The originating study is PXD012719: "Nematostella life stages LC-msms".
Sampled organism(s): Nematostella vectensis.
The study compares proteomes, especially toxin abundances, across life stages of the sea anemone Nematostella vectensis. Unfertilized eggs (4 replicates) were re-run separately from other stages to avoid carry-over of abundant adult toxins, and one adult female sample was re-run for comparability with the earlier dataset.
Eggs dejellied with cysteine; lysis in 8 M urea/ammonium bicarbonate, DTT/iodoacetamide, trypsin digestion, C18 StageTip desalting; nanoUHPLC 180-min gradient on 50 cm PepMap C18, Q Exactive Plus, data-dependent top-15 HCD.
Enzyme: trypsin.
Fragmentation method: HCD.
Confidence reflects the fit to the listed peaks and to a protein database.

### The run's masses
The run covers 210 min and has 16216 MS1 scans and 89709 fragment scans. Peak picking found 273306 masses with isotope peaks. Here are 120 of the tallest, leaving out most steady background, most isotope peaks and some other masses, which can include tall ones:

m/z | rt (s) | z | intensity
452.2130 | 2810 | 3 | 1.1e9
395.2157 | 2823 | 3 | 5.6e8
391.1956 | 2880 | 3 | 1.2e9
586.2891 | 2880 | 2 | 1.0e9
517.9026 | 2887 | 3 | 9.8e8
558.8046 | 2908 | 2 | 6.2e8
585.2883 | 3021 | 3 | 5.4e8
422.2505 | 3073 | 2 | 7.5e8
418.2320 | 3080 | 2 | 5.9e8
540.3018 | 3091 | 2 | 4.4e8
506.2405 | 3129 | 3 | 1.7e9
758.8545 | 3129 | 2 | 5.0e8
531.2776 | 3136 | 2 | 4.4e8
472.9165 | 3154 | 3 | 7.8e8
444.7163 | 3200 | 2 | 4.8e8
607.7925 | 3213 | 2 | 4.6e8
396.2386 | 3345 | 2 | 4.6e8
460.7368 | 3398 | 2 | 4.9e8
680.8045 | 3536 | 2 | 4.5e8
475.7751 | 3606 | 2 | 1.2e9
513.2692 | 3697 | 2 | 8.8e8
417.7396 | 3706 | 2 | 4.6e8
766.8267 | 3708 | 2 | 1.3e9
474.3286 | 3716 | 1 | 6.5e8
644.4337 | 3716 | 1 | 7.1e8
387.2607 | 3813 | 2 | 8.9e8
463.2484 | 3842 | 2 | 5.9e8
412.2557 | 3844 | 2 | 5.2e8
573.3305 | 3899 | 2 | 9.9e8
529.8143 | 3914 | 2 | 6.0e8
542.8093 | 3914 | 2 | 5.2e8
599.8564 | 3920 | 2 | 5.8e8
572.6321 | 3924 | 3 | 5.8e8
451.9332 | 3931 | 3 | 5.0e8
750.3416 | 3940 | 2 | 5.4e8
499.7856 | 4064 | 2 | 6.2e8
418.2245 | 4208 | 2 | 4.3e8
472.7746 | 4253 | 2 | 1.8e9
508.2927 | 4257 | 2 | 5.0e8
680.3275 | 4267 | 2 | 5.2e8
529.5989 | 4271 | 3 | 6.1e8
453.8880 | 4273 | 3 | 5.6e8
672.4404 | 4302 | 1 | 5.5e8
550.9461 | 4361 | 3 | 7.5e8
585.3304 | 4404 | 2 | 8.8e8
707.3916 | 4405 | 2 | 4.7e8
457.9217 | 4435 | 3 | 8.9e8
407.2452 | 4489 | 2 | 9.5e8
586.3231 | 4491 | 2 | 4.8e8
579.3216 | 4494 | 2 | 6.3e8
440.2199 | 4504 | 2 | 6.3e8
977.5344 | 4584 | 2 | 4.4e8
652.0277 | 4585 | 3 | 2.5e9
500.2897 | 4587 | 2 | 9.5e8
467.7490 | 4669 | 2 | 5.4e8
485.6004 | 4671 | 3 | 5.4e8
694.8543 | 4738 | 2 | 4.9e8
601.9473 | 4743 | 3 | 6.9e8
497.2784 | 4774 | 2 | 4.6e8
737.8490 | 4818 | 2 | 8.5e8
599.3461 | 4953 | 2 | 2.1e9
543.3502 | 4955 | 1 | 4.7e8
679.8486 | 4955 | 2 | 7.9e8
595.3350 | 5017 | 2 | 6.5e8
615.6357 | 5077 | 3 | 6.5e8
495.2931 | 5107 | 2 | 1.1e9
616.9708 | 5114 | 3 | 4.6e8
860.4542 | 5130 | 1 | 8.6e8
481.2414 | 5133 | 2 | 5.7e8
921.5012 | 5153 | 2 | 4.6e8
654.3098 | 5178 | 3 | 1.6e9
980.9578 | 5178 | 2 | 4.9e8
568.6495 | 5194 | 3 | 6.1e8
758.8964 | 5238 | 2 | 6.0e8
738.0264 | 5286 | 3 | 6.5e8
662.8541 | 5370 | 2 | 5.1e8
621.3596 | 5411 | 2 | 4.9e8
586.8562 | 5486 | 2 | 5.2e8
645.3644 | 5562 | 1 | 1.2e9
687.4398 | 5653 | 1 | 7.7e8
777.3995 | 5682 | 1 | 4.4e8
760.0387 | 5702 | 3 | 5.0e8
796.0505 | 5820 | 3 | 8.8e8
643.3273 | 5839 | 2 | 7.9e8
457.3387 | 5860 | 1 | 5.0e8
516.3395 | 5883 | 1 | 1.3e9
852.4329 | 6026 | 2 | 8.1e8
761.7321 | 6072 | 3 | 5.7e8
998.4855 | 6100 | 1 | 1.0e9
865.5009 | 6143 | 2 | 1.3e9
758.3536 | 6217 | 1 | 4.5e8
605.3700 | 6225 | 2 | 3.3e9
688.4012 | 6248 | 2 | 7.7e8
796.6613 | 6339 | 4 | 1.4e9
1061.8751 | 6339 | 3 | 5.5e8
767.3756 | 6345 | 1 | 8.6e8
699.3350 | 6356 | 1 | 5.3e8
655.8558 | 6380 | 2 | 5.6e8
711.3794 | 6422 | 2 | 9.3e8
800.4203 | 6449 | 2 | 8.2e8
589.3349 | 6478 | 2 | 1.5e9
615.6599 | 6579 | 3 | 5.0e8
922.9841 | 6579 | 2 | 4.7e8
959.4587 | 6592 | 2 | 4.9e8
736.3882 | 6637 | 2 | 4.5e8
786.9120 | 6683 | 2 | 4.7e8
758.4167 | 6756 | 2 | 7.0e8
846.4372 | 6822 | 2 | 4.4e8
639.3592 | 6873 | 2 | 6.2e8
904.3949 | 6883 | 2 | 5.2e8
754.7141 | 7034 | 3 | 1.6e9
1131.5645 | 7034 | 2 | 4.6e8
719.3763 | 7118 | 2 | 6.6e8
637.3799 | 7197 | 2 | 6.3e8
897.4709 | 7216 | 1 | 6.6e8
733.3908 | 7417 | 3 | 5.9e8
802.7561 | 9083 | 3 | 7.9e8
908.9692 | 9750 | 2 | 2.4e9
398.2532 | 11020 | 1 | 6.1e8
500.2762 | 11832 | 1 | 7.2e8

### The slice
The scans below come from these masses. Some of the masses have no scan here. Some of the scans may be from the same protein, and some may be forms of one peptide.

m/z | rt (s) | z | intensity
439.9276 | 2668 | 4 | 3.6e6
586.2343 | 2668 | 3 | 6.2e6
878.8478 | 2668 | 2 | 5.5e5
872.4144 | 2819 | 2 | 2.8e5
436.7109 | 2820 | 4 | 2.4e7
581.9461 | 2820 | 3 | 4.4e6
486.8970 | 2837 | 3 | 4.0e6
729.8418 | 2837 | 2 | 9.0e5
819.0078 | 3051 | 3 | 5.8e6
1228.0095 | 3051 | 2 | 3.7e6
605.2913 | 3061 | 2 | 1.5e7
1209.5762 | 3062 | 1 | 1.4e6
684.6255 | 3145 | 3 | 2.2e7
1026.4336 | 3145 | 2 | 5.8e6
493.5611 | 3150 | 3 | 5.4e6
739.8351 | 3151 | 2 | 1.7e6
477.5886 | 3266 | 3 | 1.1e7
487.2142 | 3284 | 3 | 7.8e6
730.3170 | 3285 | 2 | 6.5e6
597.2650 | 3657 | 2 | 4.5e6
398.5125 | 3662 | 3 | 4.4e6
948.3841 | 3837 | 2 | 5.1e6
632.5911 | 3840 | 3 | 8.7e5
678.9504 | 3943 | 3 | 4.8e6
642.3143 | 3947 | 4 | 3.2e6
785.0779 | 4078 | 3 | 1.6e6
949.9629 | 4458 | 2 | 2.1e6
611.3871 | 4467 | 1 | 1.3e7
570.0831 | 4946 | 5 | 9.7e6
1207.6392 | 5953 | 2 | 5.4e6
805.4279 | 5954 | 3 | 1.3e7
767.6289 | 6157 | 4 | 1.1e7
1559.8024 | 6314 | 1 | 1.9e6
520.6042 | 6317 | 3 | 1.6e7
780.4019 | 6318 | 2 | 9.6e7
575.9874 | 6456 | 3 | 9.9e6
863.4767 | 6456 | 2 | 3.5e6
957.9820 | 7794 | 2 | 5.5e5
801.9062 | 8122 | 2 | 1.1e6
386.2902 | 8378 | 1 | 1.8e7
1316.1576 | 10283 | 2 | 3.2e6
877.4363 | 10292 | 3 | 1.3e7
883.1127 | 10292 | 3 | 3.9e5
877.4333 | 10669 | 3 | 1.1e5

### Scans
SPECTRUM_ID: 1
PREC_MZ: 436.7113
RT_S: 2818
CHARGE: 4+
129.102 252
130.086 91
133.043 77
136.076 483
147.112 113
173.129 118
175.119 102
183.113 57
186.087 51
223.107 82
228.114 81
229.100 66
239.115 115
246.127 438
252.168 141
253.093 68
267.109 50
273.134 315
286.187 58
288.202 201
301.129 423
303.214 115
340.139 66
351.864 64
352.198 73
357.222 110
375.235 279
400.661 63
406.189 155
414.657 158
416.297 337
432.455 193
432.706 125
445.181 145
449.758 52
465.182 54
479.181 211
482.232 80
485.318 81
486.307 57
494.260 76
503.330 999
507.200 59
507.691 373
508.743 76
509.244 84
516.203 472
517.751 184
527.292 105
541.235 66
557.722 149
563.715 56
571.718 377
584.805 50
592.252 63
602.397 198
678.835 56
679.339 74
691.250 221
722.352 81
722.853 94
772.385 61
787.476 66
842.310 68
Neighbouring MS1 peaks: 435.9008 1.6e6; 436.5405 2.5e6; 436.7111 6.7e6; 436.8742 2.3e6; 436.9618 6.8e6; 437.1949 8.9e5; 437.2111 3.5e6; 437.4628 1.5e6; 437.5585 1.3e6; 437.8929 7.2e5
Leading candidate: HYSGMDHEGQVSLRK
Certainty: very high, 99%
Peaks accounted for: y(4) (503.330), immonium Y (136.076), b(2) (301.129), b(10)^2 (571.718), b(9)^2 (507.691), y(3) (416.297), a(2) (273.134), y(1)-18 (129.102), b(6) (691.250), b(8)^2 (479.181), y(5) (602.397), prec-17^4 (432.455), b(7)^2 (414.657), b(4) (445.181), y(4)^2 (252.168), prec-17^4 isotope (432.706), y(2) (303.214), internal HE-28 (239.115), y(1) (147.112), y(6)-17^2 (357.222), y(9)^2 (527.292), y(13)^2 isotope (722.853), y(1)-17 (130.086), y(4)-18 (485.318), y(13)^2 (722.352), y(12)^2 isotope (679.339), y(9)^3 isotope (352.198), internal DH (253.093), y(7) (787.476), y(9)^3 (351.864), y(2)-17 (286.187), y(4)-17 (486.307), y(12)^2 (678.835), y(8)-18^2 (449.758), internal GQ (186.087), internal HE (267.109), y(10)^2 (584.805)

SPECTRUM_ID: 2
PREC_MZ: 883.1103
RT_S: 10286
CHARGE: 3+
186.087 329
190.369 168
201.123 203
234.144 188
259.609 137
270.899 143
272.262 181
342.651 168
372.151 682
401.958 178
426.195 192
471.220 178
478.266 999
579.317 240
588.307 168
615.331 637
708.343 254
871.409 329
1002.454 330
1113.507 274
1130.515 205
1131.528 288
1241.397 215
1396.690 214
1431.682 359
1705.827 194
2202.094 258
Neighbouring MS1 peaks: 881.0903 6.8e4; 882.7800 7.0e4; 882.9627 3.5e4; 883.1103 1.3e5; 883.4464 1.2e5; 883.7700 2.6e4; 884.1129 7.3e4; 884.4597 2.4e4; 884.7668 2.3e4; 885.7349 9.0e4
Leading candidate: NAADVP(+15.99)FLWAISTLQMYETPFSK selected as M+2
Certainty: high, 95%
Next best: NAADVPFLW(+15.99)AISTLQMYETPFSK selected as M+2, very low, 5%
The doubt is over which residue is modified.
Peaks accounted for (top candidate): y(4) (478.266), b(4) (372.151), y(12) (1431.682), y(8) (1002.454), y(7) (871.409), b(2) (186.087), y(9) isotope (1131.528), y(5) (579.317), y(9) (1130.515), internal IS (201.123), y(2) (234.144), b(5) (471.220)

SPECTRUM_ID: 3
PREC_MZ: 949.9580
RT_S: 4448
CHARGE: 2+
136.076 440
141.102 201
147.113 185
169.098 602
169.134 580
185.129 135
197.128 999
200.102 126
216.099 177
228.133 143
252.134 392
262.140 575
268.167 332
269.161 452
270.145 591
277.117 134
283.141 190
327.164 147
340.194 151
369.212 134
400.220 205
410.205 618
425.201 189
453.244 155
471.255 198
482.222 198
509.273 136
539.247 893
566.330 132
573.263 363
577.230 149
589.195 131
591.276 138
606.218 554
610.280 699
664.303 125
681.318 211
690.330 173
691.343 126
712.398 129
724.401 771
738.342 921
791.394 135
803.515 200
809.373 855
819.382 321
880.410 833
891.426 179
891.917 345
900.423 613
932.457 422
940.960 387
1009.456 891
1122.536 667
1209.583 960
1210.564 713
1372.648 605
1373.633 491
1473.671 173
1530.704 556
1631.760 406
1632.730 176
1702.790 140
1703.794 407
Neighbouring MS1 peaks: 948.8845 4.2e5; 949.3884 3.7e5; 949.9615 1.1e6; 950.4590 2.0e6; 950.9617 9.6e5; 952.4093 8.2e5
Leading candidate: VPATGTYSIEAAGAAGGYDK
Certainty: very high, 99%
Peaks accounted for: b(2) (197.128), y(13) (1209.583), y(8) (738.342), y(5) (539.247), y(11) (1009.456), y(9) (809.373), y(10) (880.410), y(6) (610.280), y(12) (1122.536), y(19)^2 (900.423), y(14) (1372.648), internal PA (169.098), internal PAT (270.145), a(2) (169.134), y(2) (262.140), y(16) (1530.704), immonium Y (136.076), y(17) (1631.760), internal PAT-18 (252.134), prec-18^2 (940.960), y(19)-17^2 (891.917), b(3) (268.167), y(7) (681.318), internal PA-28 (141.102), y(4) (482.222), y(3) (425.201), y(1) (147.113), y(19)-18^2 (891.426), y(15) (1473.671), internal PATG (327.164), y(18) (1702.790), internal PATGTY (591.276), b(6)-18 (509.273), b(4) (369.212), internal AAG (200.102), y(7)-17 (664.303)

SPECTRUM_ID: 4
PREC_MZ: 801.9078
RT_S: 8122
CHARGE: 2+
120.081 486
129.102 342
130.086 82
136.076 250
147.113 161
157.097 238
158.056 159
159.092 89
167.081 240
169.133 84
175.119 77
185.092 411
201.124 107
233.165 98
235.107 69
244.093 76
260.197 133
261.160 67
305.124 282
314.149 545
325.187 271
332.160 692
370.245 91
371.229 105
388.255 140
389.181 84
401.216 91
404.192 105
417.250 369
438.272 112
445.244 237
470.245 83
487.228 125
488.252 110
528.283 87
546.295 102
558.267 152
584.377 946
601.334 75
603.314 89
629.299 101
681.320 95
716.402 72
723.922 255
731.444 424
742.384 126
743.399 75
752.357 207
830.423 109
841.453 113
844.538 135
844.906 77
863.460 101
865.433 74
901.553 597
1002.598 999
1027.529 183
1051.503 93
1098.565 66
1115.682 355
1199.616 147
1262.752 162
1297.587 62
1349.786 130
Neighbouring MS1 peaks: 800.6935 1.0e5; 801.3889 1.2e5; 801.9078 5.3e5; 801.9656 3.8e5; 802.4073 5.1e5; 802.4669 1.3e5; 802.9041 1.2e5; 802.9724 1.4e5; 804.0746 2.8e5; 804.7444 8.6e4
Leading candidate: (+43.01)-NFVTAWVINNPER
Certainty: high, 90%
Peaks accounted for: immonium F (120.081), b(2) (305.124), y(8) (1027.529), b(1) (158.056), b(5)-18 (558.267), y(10) (1199.616), y(6) (742.384), b(4)-18 (487.228), y(7) (841.453), b(3) (404.192), y(5) (629.299), y(3) (401.216), immonium W (159.092), y(1) (175.119), y(9) (1098.565)

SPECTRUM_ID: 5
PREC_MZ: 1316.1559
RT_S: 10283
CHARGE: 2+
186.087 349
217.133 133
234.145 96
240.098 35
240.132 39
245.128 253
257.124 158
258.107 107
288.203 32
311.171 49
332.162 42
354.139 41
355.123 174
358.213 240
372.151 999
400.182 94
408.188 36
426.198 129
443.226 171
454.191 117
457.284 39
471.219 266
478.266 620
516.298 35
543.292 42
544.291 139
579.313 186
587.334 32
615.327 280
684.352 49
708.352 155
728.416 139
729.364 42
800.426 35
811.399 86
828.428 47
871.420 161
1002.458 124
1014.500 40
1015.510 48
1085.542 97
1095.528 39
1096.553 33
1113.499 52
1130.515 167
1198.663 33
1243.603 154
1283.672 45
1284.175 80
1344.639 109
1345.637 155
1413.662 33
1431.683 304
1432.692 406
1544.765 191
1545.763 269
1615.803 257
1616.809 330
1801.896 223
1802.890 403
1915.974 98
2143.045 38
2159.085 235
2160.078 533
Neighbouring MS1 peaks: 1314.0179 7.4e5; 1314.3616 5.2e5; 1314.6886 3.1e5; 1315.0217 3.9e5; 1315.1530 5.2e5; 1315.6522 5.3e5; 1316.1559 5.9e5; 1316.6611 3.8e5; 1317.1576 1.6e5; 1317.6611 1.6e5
Leading candidate: NAADVPFLWAISTLQMYETPFSK selected as M+2
Certainty: very high, 99%
Peaks accounted for: b(4) (372.151), y(4) (478.266), y(18) isotope (2160.078), y(12) isotope (1432.692), y(15) isotope (1802.890), b(2) (186.087), y(14) isotope (1616.809), y(12) (1431.683), internal PFLWA (615.327), y(13) isotope (1545.763), b(5) (471.219), y(14) (1615.803), internal PF (245.128), internal PFL (358.213), y(18) (2159.085), y(15) (1801.896), y(13) (1544.765), y(5) (579.313), b(4)-17 (355.123), a(5) (443.226), y(9) (1130.515), y(7) (871.420), b(3) (257.124), y(6) (708.352), y(11) isotope (1345.637), y(10) (1243.603), internal PFLWAI (728.416), internal PFLW (544.291), internal PF-28 (217.133), y(8) (1002.458), b(5)-17 (454.191), y(11) (1344.639), internal AAD (258.107), b(10) (1085.542), y(2) (234.145), b(8)-17 (811.399), y(9)-17 (1113.499), b(9) isotope (1015.510), b(8) (828.428), internal PFS (332.162), b(4)-18 (354.139), b(9) (1014.500), internal VPFL (457.284), b(3)-17 (240.098), a(8) (800.426), y(12)-18 (1413.662)

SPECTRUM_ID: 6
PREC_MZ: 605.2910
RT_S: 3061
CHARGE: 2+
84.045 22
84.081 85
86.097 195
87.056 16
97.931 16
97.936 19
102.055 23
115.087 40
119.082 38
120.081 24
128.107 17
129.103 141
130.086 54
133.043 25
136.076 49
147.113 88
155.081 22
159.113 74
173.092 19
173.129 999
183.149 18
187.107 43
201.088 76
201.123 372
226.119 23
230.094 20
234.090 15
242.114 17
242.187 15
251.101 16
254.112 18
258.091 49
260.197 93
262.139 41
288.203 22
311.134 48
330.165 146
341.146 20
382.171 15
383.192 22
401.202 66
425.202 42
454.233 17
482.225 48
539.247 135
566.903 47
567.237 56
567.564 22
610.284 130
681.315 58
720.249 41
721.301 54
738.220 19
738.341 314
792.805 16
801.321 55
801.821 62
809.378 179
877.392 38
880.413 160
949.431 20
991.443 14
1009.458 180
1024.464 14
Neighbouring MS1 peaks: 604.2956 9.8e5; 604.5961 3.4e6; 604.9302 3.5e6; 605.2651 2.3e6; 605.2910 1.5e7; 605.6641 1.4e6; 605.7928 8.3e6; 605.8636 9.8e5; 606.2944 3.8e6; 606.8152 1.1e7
Compared with scan 3, the neutral mass is about 689.33 Da lighter. The peaks in common include that scan's y(4), y(5), y(6), y(7), y(8), y(9), y(10) and y(11).
Leading candidate: SIEAAGAAGGYDK
Certainty: very high, 99%
Peaks accounted for: a(2) (173.129), b(2) (201.123), y(8) (738.341), immonium L/I (86.097), y(11) (1009.458), y(9) (809.378), y(10) (880.413), b(3) (330.165), y(1)-18 (129.103), y(5) (539.247), y(6) (610.284), y(1) (147.113), immonium K-17 (84.081), internal EA (201.088), b(4) (401.202), y(7) (681.315), y(1)-17 (130.086), immonium Y (136.076), y(4) (482.225), y(3) (425.202), y(2) (262.139), immonium E (102.055), immonium E-18 (84.045), b(4)-18 (383.192), internal EA-28 (173.092), b(5)-18 (454.233), y(11)-18 (991.443)

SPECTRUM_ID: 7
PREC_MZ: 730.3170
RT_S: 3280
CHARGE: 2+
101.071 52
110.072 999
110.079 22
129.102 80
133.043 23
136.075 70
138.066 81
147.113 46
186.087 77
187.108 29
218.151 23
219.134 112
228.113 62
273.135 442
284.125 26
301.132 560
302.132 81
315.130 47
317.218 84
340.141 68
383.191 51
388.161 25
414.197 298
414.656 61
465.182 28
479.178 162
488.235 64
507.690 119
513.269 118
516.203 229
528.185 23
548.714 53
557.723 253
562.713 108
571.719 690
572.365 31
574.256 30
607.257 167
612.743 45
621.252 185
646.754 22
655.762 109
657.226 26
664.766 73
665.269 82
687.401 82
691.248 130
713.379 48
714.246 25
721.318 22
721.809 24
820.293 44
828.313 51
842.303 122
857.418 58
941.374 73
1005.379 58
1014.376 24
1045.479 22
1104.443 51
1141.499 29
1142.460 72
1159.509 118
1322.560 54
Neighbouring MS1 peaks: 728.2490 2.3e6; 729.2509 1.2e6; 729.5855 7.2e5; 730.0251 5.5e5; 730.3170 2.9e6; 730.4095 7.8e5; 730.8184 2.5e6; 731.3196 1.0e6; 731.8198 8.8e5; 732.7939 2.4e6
Compared with scan 1, this peptide measures about 284.20 Da lighter. The peaks in common include scan 1's b(2), b(6), b(7)^2, b(8)^2, b(9)^2 and b(10)^2. Shifted by that mass: scan 1's y(4) to 219.134 (y(2) here).
Leading candidate: HYSGMDHEGQVSL
Certainty: very high, 99%
Peaks accounted for: immonium H (110.072), b(10)^2 (571.719), b(2) (301.132), a(2) (273.135), internal EGQV (414.197), b(11)^2 (621.252), b(8)^2 (479.178), b(6) (691.248), b(9)^2 (507.690), y(11) (1159.509), y(2) (219.134), b(12)-18^2 (655.762), b(10)-18^2 (562.713), b(12)^2 isotope (665.269), internal GQ (186.087), b(12)^2 (664.766), y(11)-17 (1142.460), immonium Y (136.075), b(7)^2 (414.656), y(12) (1322.560), immonium Q (101.071), b(7) (828.313), internal EGQ (315.130), b(11)-17^2 (612.743), y(11)-18 (1141.499), internal VS (187.108), b(3) (388.161), prec-17^2 (721.809), b(9) (1014.376), prec-18^2 (721.318)

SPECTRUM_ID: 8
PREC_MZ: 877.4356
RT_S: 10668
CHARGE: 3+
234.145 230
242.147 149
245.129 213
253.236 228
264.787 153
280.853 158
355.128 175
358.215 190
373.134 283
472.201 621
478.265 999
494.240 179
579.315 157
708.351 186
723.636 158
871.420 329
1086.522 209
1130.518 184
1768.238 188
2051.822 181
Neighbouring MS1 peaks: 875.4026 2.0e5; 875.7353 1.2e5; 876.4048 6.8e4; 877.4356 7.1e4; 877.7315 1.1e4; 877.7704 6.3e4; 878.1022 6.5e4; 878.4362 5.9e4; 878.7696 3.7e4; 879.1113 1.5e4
Leading candidate: N(+0.98)AADVPFLWAISTLQMYETPFSK
Certainty: high, 85%
Peaks accounted for: y(4) (478.265), b(5) (472.201), y(7) (871.420), b(4) (373.134), y(2) (234.145), internal PF (245.129), b(10) (1086.522), internal PFL (358.215), y(6) (708.351), y(9) (1130.518), b(4)-18 (355.128), y(5) (579.315)

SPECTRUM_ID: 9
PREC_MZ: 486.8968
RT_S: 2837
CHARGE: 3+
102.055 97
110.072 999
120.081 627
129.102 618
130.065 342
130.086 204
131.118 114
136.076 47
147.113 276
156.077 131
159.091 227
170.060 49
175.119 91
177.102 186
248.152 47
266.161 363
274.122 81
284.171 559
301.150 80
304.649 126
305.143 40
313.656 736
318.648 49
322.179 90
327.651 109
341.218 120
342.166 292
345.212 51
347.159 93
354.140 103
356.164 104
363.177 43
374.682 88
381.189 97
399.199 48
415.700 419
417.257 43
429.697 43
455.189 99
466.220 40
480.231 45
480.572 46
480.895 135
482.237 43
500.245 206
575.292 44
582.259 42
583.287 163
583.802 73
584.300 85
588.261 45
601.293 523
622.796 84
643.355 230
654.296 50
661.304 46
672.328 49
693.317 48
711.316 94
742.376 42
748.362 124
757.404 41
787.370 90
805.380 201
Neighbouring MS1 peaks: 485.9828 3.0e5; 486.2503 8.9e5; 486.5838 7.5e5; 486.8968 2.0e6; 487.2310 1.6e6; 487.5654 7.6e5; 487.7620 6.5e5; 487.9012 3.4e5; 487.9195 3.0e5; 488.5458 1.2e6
Leading candidate: HKDSWGFTTDHK
Certainty: very high, 99%
Peaks accounted for: immonium H (110.072), immonium F (120.081), y(1)-18 (129.102), y(2) (284.171), y(5) (601.293), b(2) (266.161), y(1) (147.113), immonium W (159.091), y(4) (500.245), y(1)-17 (130.086), y(7) (805.380), y(5)-18 (583.287), prec-18^3 (480.895), y(6) (748.362), b(5)^2 (327.651), b(6)^2 (356.164), internal TDH (354.140), internal TTDH (455.189), b(3) (381.189), b(6) (711.316), b(6)-18^2 (347.159), y(7)-18 (787.370), y(6)^2 (374.682), y(5)^2 (301.150), b(5) (654.296), b(5)-18^2 (318.648), b(6)-18 (693.317), y(3) (399.199), b(2)-18 (248.152), y(11)^2 (661.304), b(10)^2 (588.261), b(7)^2 (429.697), y(4)-18 (482.237), b(3)-18 (363.177)

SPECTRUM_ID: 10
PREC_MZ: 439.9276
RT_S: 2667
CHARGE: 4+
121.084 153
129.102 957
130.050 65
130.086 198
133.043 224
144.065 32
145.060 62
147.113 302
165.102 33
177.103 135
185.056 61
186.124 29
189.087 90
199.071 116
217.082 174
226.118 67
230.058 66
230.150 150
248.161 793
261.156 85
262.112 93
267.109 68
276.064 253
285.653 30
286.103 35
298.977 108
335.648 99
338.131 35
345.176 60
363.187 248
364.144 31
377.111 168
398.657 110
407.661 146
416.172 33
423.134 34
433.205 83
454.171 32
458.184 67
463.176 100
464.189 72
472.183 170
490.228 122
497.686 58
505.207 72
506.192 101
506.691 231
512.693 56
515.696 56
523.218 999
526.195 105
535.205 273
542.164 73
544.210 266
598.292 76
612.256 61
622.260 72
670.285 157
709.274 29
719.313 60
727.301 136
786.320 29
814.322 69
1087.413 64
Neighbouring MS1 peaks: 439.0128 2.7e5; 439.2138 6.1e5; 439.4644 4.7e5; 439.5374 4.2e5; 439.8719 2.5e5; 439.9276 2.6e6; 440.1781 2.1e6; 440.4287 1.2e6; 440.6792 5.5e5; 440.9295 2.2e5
Leading candidate: GKHEC(+57.02)DSESGFC(+57.02)DTK
Certainty: very high, 99%
Peaks accounted for: y(4) (523.218), y(1)-18 (129.102), y(2) (248.161), y(1) (147.113), b(10)-18^2 (535.205), b(10)^2 (544.210), internal C(+57.02)D (276.064), y(3) (363.187), b(9)-18^2 (506.691), immonium C(cam) (133.043), y(1)-17 (130.086), internal SE (217.082), b(8)^2 (472.183), internal C(+57.02)DT (377.111), y(5) (670.285), y(2)-18 (230.150), b(7)^2 (407.661), y(6) (727.301), internal SE-18 (199.071), b(7)-18^2 (398.657), y(4)-17 (506.192), b(8)-18^2 (463.176), y(5)^2 (335.648), y(4)^2 (262.112), internal SE-28 (189.087), internal HEC(+57.02)D (542.164), y(4)-18 (505.207), b(7) (814.322), internal HE (267.109), b(10) (1087.413), internal SG (145.060), b(5) (612.256), y(3)-18 (345.176), b(9)^2 (515.696), internal FC(+57.02)D (423.134), b(6)^2 (364.144), a(7) (786.320), b(2) (186.124), b(6)-18 (709.274)

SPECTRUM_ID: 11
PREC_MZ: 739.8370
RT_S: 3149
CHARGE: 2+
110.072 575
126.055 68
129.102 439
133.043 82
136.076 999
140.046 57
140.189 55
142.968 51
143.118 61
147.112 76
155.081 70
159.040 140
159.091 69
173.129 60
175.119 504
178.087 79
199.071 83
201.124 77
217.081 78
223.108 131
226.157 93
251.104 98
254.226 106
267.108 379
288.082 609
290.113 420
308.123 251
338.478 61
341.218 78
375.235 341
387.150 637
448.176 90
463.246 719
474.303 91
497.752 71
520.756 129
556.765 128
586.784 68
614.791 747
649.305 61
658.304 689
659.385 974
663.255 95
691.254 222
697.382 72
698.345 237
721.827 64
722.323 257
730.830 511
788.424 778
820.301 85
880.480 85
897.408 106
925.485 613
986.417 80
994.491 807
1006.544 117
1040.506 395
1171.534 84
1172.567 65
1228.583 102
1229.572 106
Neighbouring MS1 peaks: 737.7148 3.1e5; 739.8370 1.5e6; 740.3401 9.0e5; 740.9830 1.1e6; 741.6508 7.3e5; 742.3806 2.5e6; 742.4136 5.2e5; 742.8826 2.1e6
Leading candidate: YSGMDHEGQVSLR
Certainty: very high, 99%
Peaks accounted for: immonium Y (136.076), y(6) (659.385), y(7) (788.424), y(11)^2 (614.791), y(8)^2 (463.246), y(12)^2 (658.304), y(8) (925.485), immonium H (110.072), prec-18^2 (730.830), y(1) (175.119), b(3)-18 (290.113), y(9) (1040.506), internal HE (267.108), y(3) (375.235), b(3) (308.123), b(6) (691.254), a(2) (223.108), y(9)^2 (520.756), y(11) (1228.583), b(2) (251.104), a(6) (663.255), y(4) (474.303), b(7) (820.301), y(10) (1171.534), internal SL (201.124), y(12)-18^2 (649.305), internal SL-28 (173.129)

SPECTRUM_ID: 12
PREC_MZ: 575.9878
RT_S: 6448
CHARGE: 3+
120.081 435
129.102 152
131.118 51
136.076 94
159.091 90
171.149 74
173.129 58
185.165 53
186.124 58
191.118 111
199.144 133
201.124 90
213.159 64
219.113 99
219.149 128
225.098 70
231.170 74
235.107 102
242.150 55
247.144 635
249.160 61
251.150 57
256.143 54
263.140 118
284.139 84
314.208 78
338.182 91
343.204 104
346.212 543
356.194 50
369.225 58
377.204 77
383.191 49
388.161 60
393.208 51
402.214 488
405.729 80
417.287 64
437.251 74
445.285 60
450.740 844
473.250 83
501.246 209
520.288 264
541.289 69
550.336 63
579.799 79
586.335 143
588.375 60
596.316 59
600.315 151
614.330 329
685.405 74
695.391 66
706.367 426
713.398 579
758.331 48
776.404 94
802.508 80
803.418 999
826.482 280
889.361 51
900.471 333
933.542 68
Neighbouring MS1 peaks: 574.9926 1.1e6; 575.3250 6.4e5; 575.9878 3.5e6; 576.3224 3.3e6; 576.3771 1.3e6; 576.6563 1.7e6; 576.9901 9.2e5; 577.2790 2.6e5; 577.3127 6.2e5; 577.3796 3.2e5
Leading candidate: IYSHLVIPPWTRPF
Certainty: very high, 99%
Peaks accounted for: y(6) (803.418), y(7)^2 (450.740), b(6) (713.398), y(6)^2 (402.214), immonium F (120.081), y(5) (706.367), y(7) (900.471), b(5) (614.330), b(7) (826.482), y(4) (520.288), b(4) (501.246), a(5) (586.335), y(2) (263.140), immonium Y (136.076), internal SHL (338.182), immonium W (159.091), internal PW (284.139), a(4) (473.250), a(6) (685.405), internal SHLV (437.251), internal SH (225.098), internal PWTR (541.289), b(6)-18 (695.391), internal LV (213.159), a(2) (249.160), internal YSH (388.161), b(5)-18 (596.316), internal HL (251.150), internal PW-28 (256.143), internal LV-28 (185.165), y(6)-18^2 (393.208)

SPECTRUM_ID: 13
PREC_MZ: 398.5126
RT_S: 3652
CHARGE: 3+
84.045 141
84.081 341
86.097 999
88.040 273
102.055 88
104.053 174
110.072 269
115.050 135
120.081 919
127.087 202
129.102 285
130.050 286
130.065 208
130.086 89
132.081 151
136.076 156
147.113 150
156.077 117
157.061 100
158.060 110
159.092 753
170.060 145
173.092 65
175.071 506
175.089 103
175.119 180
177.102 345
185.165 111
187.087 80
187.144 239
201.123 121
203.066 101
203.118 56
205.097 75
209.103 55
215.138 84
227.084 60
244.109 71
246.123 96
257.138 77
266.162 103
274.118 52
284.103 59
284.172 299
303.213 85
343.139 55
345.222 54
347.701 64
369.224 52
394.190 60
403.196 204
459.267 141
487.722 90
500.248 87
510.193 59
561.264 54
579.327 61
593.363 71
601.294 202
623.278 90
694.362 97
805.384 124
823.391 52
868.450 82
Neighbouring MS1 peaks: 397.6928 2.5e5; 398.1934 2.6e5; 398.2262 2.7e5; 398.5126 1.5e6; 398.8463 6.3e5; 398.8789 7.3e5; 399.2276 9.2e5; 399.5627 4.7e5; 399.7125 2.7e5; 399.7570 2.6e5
Against scan 9, this peptide measures about 265.15 Da lighter. Recurring here: scan 9's y(1), y(2), y(4), y(5) and y(7).
Leading candidate: DSWGFTTDHK
Certainty: very high, 99%
Peaks accounted for: immonium F (120.081), immonium W (159.092), a(2) (175.071), immonium K-17 (84.081), y(2) (284.172), y(1)-18 (129.102), a(1) (88.040), immonium H (110.072), y(7)^2 (403.196), y(5) (601.294), y(1) (147.113), y(7) (805.384), y(2)-18 (266.162), b(2) (203.066), y(8)-17^2 (487.722), y(1)-17 (130.086), y(4) (500.248), y(7)-18^2 (394.190)

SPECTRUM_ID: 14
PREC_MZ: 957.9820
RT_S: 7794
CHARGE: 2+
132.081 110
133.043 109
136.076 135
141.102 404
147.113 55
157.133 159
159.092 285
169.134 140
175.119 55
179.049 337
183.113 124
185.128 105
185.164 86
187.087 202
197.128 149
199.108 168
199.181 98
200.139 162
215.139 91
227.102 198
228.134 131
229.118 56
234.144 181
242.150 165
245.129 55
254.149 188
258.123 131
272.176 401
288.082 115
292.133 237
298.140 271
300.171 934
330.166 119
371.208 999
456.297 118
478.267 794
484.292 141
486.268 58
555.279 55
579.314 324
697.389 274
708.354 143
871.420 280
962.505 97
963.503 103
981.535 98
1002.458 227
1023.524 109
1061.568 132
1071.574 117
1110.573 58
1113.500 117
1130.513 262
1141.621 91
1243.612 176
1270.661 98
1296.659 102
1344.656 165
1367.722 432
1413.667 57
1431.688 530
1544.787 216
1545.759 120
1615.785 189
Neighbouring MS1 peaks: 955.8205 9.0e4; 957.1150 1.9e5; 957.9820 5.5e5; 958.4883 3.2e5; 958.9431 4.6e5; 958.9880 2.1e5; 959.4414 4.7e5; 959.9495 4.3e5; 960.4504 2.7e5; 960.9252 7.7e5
Relative to scan 8, the neutral mass is about 715.34 Da lighter. The peaks in common include that scan's y(2), y(4), y(5), y(6), y(7) and y(9).
Leading candidate: LWAISTLQMYETPFSK
Certainty: very high, 99%
Peaks accounted for: b(3) (371.208), b(2) (300.171), y(4) (478.267), y(12) (1431.688), a(2) (272.176), y(5) (579.314), immonium W (159.092), y(7) (871.420), y(9) (1130.513), y(8) (1002.458), y(13) (1544.787), y(14) (1615.785), y(2) (234.144), y(10) (1243.612), internal TP (199.108), y(11) (1344.656), internal LQ (242.150), internal AI-28 (157.133), internal TL-18 (197.128), y(6) (708.354), b(4) (484.292), immonium Y (136.076), internal WA (258.123), a(4) (456.297), y(9)-17 (1113.500), internal AI (185.128), internal TL (215.139), y(12)-18 (1413.667), internal PF (245.129), y(1) (147.113)

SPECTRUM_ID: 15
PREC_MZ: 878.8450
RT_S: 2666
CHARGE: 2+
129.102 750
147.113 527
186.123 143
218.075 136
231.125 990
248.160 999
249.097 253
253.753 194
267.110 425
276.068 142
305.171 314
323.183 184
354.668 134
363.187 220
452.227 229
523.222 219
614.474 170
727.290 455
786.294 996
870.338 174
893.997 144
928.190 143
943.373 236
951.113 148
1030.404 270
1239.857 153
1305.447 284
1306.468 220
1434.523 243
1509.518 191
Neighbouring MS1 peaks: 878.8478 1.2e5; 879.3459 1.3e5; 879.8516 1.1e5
Same neutral mass as scan 10, in a different charge state and at about the same time. Recurring here: that scan's b(2), y(1), y(2), y(3) and y(4).
Leading candidate: GKHEC(+57.02)DSESGFC(+57.02)DTK
Certainty: very high, 99%
Peaks accounted for: y(2) (248.160), y(13)^2 (786.294), y(1)-18 (129.102), y(1) (147.113), b(6) (727.290), internal HE (267.110), b(3)-18 (305.171), y(11) (1305.447), b(9) (1030.404), internal HE-18 (249.097), y(12) (1434.523), b(8) (943.373), b(4) (452.227), y(3) (363.187), y(4) (523.222), b(13) (1509.518), b(3) (323.183), prec-17^2 (870.338), b(2) (186.123), internal C(+57.02)D (276.068)

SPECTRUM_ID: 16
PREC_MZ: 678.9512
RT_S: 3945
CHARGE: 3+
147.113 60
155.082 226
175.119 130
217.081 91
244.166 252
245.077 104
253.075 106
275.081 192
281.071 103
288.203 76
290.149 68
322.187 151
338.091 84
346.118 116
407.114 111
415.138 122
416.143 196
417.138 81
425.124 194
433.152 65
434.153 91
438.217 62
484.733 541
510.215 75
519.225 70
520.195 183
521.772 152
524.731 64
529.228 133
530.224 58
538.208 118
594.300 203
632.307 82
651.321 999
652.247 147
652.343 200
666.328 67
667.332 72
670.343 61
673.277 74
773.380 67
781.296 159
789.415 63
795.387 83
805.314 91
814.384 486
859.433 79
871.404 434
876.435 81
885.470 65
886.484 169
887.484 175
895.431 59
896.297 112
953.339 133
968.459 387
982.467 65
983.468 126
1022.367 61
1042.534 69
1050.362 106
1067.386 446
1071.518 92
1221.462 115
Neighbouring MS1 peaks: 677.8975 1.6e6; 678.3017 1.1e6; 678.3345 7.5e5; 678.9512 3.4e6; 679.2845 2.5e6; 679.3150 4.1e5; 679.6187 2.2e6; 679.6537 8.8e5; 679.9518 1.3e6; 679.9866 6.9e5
Leading candidate: C(+39.99)HGSINEDGNPGYGGSQFR
Certainty: moderate, 75%
Peaks accounted for: y(6) (651.321), y(9)^2 (484.733), y(7) (814.384), b(10) (1067.386), y(8) (871.404), y(9) (968.459), internal PG (155.082), y(5) (594.300), internal NEDG (416.143), b(4) (425.124), b(5)-18 (520.195), b(7) (781.296), y(2) (322.187), b(6) (652.247), b(9) (953.339), y(1) (175.119), b(5) (538.208), b(12) (1221.462), b(4)-18 (407.114), b(10)-17 (1050.362), a(2) (253.075), internal ED (245.077), b(2) (281.071), internal ED-28 (217.081), b(3) (338.091), a(5) (510.215), prec-17^3 (673.277)

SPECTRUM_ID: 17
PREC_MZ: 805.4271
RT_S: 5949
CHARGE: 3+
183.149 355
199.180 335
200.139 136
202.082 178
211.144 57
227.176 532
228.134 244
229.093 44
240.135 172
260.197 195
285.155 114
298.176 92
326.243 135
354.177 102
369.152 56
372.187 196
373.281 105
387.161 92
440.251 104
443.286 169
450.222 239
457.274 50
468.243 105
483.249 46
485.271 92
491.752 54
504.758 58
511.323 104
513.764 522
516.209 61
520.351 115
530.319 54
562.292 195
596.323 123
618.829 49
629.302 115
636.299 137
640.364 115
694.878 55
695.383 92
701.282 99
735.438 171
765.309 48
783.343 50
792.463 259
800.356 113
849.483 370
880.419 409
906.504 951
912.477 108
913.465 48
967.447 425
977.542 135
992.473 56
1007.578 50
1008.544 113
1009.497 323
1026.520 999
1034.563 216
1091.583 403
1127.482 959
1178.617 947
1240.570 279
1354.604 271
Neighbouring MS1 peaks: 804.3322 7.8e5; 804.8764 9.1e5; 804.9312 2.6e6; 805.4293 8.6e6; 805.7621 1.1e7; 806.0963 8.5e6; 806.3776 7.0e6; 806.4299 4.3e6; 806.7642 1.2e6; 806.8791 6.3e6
Leading candidate: ILVGQEGTNNPISGGAGGGGGTFILK
Certainty: very high, 99%
Peaks accounted for: b(10) (1026.520), y(10) (906.504), y(14) (1178.617), b(2) (227.176), y(13) (1091.583), y(9) (849.483), internal PI-28 (183.149), a(2) (199.180), b(10)-17 (1009.497), y(8) (792.463), y(12) (1034.563), y(2) (260.197), internal SGG (202.082), y(7) (735.438), b(3) (326.243), y(11) (977.542), b(6) (640.364), y(4) (520.351), internal VGQ (285.155), b(9) (912.477), y(3) (373.281), b(5) (511.323), internal PIS (298.176), internal GTNN (387.161), y(16)^2 isotope (695.383), internal PI (211.144), y(16)^2 (694.878), internal NN (229.093)

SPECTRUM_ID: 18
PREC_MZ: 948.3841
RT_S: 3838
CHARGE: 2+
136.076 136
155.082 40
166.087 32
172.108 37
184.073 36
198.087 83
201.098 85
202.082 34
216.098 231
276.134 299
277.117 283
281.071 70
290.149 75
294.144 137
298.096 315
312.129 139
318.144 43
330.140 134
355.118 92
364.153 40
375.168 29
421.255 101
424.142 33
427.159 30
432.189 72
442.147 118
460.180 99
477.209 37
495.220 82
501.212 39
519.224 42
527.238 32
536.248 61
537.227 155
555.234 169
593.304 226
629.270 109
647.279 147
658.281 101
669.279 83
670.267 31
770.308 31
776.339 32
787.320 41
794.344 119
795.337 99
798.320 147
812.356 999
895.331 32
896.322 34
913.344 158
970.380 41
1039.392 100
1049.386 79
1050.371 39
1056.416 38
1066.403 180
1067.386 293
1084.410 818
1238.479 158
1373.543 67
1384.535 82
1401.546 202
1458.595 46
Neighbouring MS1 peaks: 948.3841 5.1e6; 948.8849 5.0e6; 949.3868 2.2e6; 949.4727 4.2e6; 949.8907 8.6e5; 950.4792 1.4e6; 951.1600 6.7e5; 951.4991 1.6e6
Leading candidate: C(+57.02)HGSINEDGNPGYGGSQF
Certainty: very high, 99%
Peaks accounted for: y(8) (812.356), b(10) (1084.410), b(2) (298.096), y(2)-18 (276.134), b(10)-17 (1067.386), y(2)-17 (277.117), internal SQ (216.098), b(13) (1401.546), b(10)-18 (1066.403), b(5) (555.234), b(8) (913.344), b(12) (1238.479), b(5)-18 (537.227), b(7) (798.320), y(2) (294.144), immonium Y (136.076), internal GGSQ (330.140), y(8)-18 (794.344), b(4) (442.147), y(6) (658.281), y(8)-17 (795.337), b(3) (355.118), b(6) (669.279), internal SQ-18 (198.087), b(13)-17 (1384.535), y(5) (495.220), internal NPGY (432.189), a(13) (1373.543), internal PGY (318.144), y(3)-17 (364.153), internal PG (155.082), a(10) (1056.416), y(5)-18 (477.209), internal GGS-18 (184.073), internal GGS (202.082), b(8)-17 (896.322), b(4)-18 (424.142), a(5) (527.238), b(8)-18 (895.331), y(1) (166.087), internal PGYG (375.168)

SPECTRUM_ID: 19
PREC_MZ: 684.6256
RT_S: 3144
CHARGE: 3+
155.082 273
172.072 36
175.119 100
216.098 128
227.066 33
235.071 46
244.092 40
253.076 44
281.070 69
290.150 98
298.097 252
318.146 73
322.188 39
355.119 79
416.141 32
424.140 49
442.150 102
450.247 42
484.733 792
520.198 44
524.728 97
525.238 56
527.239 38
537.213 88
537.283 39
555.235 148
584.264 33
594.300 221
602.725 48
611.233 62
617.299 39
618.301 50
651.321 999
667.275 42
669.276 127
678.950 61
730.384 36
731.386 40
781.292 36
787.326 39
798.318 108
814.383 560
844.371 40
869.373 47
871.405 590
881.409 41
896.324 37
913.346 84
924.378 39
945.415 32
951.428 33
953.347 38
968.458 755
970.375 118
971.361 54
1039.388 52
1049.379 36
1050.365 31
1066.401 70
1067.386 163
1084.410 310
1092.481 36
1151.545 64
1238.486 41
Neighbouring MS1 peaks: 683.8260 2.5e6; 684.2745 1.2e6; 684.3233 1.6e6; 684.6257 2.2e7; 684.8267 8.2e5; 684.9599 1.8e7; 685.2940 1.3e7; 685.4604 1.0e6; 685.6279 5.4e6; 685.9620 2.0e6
Against scan 18, the neutral mass is about 156.10 Da heavier. Recurring here: scan 18's b(3), b(4), b(5), b(6), b(7), b(8), b(10) and b(12). Moved by the same mass: that scan's y(1) to 322.188 (y(2) here), y(2) to 450.247 (y(3) here), y(5) to 651.321 (y(6) here), y(6) to 814.383 (y(7) here), y(8) to 968.458 (y(9) here).
Leading candidate: C(+57.02)HGSINEDGNPGYGGSQFR
Certainty: very high, 99%
Peaks accounted for: y(6) (651.321), y(9)^2 (484.733), y(9) (968.458), y(8) (871.405), y(7) (814.383), b(10) (1084.410), internal PG (155.082), b(2) (298.097), y(5) (594.300), b(10)-17 (1067.386), b(5) (555.235), internal SQ (216.098), b(6) (669.276), b(9) (970.375), b(7) (798.318), b(4) (442.150), y(1) (175.119), b(8) (913.346), b(3) (355.119), internal PGY (318.146), b(10)-18 (1066.401), b(12)-17^2 (611.233), prec-17^3 (678.950), b(4)-18 (424.140), y(17)-17^2 (869.373), y(3) (450.247), b(12) (1238.486), internal NE (244.092), y(2) (322.188), y(4) (537.283), b(9)-17 (953.347), a(5) (527.239), b(8)-17 (896.324), internal GN (172.072), b(7)-17 (781.292), y(9)-17 (951.428), internal NEDG (416.141)

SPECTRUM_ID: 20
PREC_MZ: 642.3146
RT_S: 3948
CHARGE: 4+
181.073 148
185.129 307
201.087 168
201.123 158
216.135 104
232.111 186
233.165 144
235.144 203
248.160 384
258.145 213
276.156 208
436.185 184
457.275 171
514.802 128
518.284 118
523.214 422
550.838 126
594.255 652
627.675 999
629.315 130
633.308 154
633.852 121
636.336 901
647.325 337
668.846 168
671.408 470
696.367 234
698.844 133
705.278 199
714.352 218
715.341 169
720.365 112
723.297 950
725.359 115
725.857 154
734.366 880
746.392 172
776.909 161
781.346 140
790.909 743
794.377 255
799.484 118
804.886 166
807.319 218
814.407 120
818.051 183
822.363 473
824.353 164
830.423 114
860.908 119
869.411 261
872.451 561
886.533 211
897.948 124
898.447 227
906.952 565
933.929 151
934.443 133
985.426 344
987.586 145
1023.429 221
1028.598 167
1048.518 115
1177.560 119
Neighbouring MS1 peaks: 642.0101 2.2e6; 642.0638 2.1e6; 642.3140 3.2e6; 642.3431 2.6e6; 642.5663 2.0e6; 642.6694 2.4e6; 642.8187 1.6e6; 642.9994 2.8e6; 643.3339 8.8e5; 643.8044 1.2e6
Leading candidate: LAAEADKPERAPSMIYVEASC(+57.02)EK selected as M+1
Certainty: very high, 99%
Peaks accounted for: y(6) (723.297), b(14)^2 (734.366), b(15)^2 (790.909), y(5) (594.255), b(16)^2 (872.451), y(7) (822.363), y(4) (523.214), y(8) (985.426), b(2) (185.129), y(21)^3 (794.377), y(2)-18 (258.145), y(2) (276.156), y(6)-18 (705.278), y(3) (436.185), y(22)^3 (818.051), internal AE (201.087), b(13)^2 (668.846), b(14)-17^2 (725.857), y(16)^2 (933.929), b(14)-18^2 (725.359)

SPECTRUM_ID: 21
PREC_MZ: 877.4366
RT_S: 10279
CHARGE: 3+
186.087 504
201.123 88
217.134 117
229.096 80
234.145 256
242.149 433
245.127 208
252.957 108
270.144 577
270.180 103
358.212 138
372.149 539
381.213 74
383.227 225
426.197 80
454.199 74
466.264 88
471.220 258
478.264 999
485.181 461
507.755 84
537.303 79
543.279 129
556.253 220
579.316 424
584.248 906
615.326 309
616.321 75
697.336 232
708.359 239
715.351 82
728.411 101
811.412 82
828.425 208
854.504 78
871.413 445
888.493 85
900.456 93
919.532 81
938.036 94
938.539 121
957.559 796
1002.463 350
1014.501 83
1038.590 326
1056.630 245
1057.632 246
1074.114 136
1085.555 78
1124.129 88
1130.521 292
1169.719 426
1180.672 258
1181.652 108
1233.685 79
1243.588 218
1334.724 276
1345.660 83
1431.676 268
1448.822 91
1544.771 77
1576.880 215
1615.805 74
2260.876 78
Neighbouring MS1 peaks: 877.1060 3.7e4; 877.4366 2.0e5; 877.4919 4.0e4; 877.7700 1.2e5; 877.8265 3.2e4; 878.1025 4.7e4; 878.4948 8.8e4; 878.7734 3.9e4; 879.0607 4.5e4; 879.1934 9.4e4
Leading candidate: NAADVPFLWAISTLQMYETPFSK selected as M+1
Certainty: very high, 99%
Peaks accounted for: y(4) (478.264), b(4) (372.149), b(2) (186.087), y(7) (871.413), internal LQ (242.149), y(5) (579.316), y(8) (1002.463), internal PFLWA (615.326), y(9) (1130.521), y(12) (1431.676), b(5) (471.220), y(2) (234.145), y(6) (708.359), b(7)-18 (697.336), y(10) (1243.588), internal PF (245.127), b(8) (828.425), internal PFL (358.212), internal PF-28 (217.134), internal PFLWAI (728.411), internal IS (201.123), b(9) (1014.501), b(8)-17 (811.412), b(7) (715.351), b(10) (1085.555), y(13) (1544.771), y(3) (381.213), y(14) (1615.805), b(5)-17 (454.199)

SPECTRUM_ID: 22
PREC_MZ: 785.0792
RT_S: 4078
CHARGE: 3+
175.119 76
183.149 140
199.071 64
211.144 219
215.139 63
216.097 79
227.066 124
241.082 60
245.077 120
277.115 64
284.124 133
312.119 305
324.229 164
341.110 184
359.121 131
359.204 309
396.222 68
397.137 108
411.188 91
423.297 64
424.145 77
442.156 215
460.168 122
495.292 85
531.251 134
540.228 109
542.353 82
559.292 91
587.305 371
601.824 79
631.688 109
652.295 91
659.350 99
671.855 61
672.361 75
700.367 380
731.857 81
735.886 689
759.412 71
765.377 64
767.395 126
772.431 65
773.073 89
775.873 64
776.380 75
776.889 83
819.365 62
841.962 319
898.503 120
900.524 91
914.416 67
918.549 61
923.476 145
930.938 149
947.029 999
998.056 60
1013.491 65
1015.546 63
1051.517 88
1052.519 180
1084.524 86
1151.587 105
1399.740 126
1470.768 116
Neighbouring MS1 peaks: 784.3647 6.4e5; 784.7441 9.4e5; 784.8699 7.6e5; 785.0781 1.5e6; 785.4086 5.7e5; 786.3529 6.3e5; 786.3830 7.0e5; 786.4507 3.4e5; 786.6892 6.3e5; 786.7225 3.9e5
Leading candidate: EDNTPLIVAGGGGGVDKLKGDSPR selected as M+1
Certainty: very high, 99%
Peaks accounted for: y(20)^2 (947.029), y(16)^2 (735.886), y(15)^2 (700.367), y(18)^2 (841.962), y(3) (359.204), internal PL (211.144), b(4)-18 (442.156), b(3)-18 (341.110), internal PLI (324.229), internal PL-28 (183.149), y(5) (531.251), b(3) (359.121), y(15) (1399.740), b(2)-18 (227.066), b(4) (460.168), b(2) (245.077), y(19)^2 (898.503), y(16) (1470.768), y(6) (659.350), y(8) (900.524), b(6)-18 (652.295), internal NT (216.097), y(1) (175.119), y(14)^2 isotope (672.361), y(7) (772.431), b(7)-18 (765.377), internal PLIV (423.297), y(9) (1015.546), y(14)^2 (671.855)

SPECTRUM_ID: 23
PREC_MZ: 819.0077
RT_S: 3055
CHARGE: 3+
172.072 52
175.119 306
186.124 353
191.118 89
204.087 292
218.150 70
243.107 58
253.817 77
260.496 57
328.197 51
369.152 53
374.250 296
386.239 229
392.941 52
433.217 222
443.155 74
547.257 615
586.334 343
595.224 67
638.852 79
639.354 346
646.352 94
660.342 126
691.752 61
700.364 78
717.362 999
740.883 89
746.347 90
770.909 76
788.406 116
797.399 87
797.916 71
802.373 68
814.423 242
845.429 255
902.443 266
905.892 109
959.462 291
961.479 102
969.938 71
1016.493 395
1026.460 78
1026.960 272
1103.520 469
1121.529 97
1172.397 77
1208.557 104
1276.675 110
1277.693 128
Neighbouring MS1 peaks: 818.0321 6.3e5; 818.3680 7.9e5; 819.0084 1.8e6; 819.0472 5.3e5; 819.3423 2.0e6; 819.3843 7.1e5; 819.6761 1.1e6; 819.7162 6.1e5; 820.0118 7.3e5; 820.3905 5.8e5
Leading candidate: GGSSGNGAEEGDNGYSGGGGAGLNSNGR
Certainty: high, 90%
Peaks accounted for: y(7) (717.362), y(5) (547.257), y(13) (1103.520), y(12) (1016.493), y(1) (175.119), y(11) (959.462), y(10) (902.443), y(9) (845.429), y(4) (433.217), y(6) (660.342), y(8) (788.406), b(14)-17 (1172.397), b(6)-17 (443.155), internal NGA (243.107), internal GN (172.072)

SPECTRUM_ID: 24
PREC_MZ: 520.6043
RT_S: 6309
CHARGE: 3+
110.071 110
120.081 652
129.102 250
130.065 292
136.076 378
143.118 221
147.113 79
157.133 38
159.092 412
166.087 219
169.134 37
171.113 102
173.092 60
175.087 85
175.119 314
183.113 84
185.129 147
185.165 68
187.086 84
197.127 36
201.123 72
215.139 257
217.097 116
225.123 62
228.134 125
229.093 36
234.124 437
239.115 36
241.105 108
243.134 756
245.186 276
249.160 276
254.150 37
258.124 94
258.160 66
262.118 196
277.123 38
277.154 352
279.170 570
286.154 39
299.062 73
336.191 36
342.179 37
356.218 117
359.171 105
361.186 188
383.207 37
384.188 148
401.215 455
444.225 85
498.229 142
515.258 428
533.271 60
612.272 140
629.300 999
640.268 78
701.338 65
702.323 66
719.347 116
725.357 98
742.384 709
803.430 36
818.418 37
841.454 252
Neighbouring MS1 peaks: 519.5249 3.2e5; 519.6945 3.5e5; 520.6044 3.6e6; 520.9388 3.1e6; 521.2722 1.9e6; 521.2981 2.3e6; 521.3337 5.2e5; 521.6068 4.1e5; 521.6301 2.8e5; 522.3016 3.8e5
Compared with scan 4, the neutral mass is about 43.01 Da lighter. The peaks in common include scan 4's y(1), y(3), y(5), y(6) and y(7). Moved by the same mass: scan 4's b(2) to 262.118, b(3) to 361.186.
Leading candidate: NFVTAWVINNPER
Certainty: very high, 99%
Peaks accounted for: y(5) (629.300), y(6) (742.384), immonium F (120.081), y(3) (401.215), a(2) (234.124), y(4) (515.258), immonium W (159.092), y(1) (175.119), y(7) (841.454), b(2) (262.118), b(3) (361.186), y(3)-17 (384.188), y(4)-17 (498.229), y(5)-17 (612.272), internal IN (228.134), b(6) (719.347), internal TAW (359.171), y(6)-17 (725.357), internal AW (258.124), b(4)-18 (444.225), internal VT-18 (183.113), internal VT (201.123), b(6)-17 (702.323), b(6)-18 (701.338), b(5) (533.271), internal TA (173.092), y(2)-18 (286.154), internal INN (342.179), b(7) (818.418), y(3)-18 (383.207), internal NN (229.093)

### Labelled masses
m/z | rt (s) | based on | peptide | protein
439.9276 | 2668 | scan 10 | GKHEC(+57.02)DSESGFC(+57.02)DTK | Uncharacterized protein (A7S917)
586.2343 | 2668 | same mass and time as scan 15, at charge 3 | GKHEC(+57.02)DSESGFC(+57.02)DTK | Uncharacterized protein (A7S917)
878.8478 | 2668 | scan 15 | GKHEC(+57.02)DSESGFC(+57.02)DTK | Uncharacterized protein (A7S917)
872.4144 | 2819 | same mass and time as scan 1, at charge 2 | HYSGMDHEGQVSLRK | Uncharacterized protein (A7S917)
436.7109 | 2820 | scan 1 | HYSGMDHEGQVSLRK | Uncharacterized protein (A7S917)
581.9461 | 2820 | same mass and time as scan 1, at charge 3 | HYSGMDHEGQVSLRK | Uncharacterized protein (A7S917)
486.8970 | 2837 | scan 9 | HKDSWGFTTDHK | Uncharacterized protein (A7S917)
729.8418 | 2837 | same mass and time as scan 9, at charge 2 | HKDSWGFTTDHK | Uncharacterized protein (A7S917)
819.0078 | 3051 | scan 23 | GGSSGNGAEEGDNGYSGGGGAGLNSNGR | Uncharacterized protein (A7S917)
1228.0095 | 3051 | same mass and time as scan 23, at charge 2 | GGSSGNGAEEGDNGYSGGGGAGLNSNGR | Uncharacterized protein (A7S917)
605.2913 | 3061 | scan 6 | SIEAAGAAGGYDK | Uncharacterized protein (A7S917)
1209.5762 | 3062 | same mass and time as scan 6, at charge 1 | SIEAAGAAGGYDK | Uncharacterized protein (A7S917)
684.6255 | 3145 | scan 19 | C(+57.02)HGSINEDGNPGYGGSQFR | Uncharacterized protein (A7S917)
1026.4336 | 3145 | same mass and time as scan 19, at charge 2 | C(+57.02)HGSINEDGNPGYGGSQFR | Uncharacterized protein (A7S917)
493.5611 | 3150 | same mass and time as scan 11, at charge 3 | YSGMDHEGQVSLR | Uncharacterized protein (A7S917)
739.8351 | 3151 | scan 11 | YSGMDHEGQVSLR | Uncharacterized protein (A7S917)
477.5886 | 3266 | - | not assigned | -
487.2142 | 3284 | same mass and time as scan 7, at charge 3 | HYSGMDHEGQVSL | Uncharacterized protein (A7S917)
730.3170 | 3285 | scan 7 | HYSGMDHEGQVSL | Uncharacterized protein (A7S917)
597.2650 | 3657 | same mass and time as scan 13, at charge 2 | DSWGFTTDHK | Uncharacterized protein (A7S917)
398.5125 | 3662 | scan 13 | DSWGFTTDHK | Uncharacterized protein (A7S917)
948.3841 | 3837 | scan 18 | C(+57.02)HGSINEDGNPGYGGSQF | Uncharacterized protein (A7S917)
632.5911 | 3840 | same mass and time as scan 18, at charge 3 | C(+57.02)HGSINEDGNPGYGGSQF | Uncharacterized protein (A7S917)
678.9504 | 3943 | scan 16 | C(+39.99)HGSINEDGNPGYGGSQFR (uncertain) | Uncharacterized protein (A7S917), if the peptide is right
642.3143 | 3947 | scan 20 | LAAEADKPERAPSMIYVEASC(+57.02)EK selected as M+1 | Uncharacterized protein (A7S917)
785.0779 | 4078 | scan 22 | EDNTPLIVAGGGGGVDKLKGDSPR selected as M+1 | Uncharacterized protein (A7S917)
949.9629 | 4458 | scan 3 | VPATGTYSIEAAGAAGGYDK | Uncharacterized protein (A7S917)
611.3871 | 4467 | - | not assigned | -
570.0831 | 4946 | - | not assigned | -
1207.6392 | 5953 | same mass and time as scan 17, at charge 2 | ILVGQEGTNNPISGGAGGGGGTFILK | Uncharacterized protein (A7S917)
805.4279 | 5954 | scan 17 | ILVGQEGTNNPISGGAGGGGGTFILK | Uncharacterized protein (A7S917)
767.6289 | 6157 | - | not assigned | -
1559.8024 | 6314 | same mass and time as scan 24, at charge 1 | NFVTAWVINNPER | Uncharacterized protein (A7S917)
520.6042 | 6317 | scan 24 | NFVTAWVINNPER | Uncharacterized protein (A7S917)
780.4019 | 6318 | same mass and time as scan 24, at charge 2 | NFVTAWVINNPER | Uncharacterized protein (A7S917)
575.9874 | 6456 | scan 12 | IYSHLVIPPWTRPF | Uncharacterized protein (A7S917)
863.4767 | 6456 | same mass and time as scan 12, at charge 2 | IYSHLVIPPWTRPF | Uncharacterized protein (A7S917)
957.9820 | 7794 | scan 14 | LWAISTLQMYETPFSK | Uncharacterized protein (A7S917)
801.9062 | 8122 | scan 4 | (+43.01)-NFVTAWVINNPER | Uncharacterized protein (A7S917)
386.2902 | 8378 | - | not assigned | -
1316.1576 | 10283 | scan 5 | NAADVPFLWAISTLQMYETPFSK selected as M+2 | Uncharacterized protein (A7S917)
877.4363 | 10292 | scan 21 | NAADVPFLWAISTLQMYETPFSK selected as M+1 | Uncharacterized protein (A7S917)
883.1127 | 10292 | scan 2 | NAADVP(+15.99)FLWAISTLQMYETPFSK selected as M+2 (site uncertain) | Uncharacterized protein (A7S917)
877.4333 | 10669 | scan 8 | N(+0.98)AADVPFLWAISTLQMYETPFSK | Uncharacterized protein (A7S917)

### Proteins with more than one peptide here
- Scans 1, 2, 3, 4, 5, 6, 7, 8, 9, 10, 11, 12, 13, 14, 15, 17, 18, 19, 20, 21, 22, 23 and 24: 18 peptides of Uncharacterized protein (NEMVEDRAFT_v1g243682, A7S917). These scans cover residues 31-56, 86-100, 115-137, 199-221, 225-237, 268-282, 289-308 and 337-433 of its 540 residues. Scan 16 may belong here too.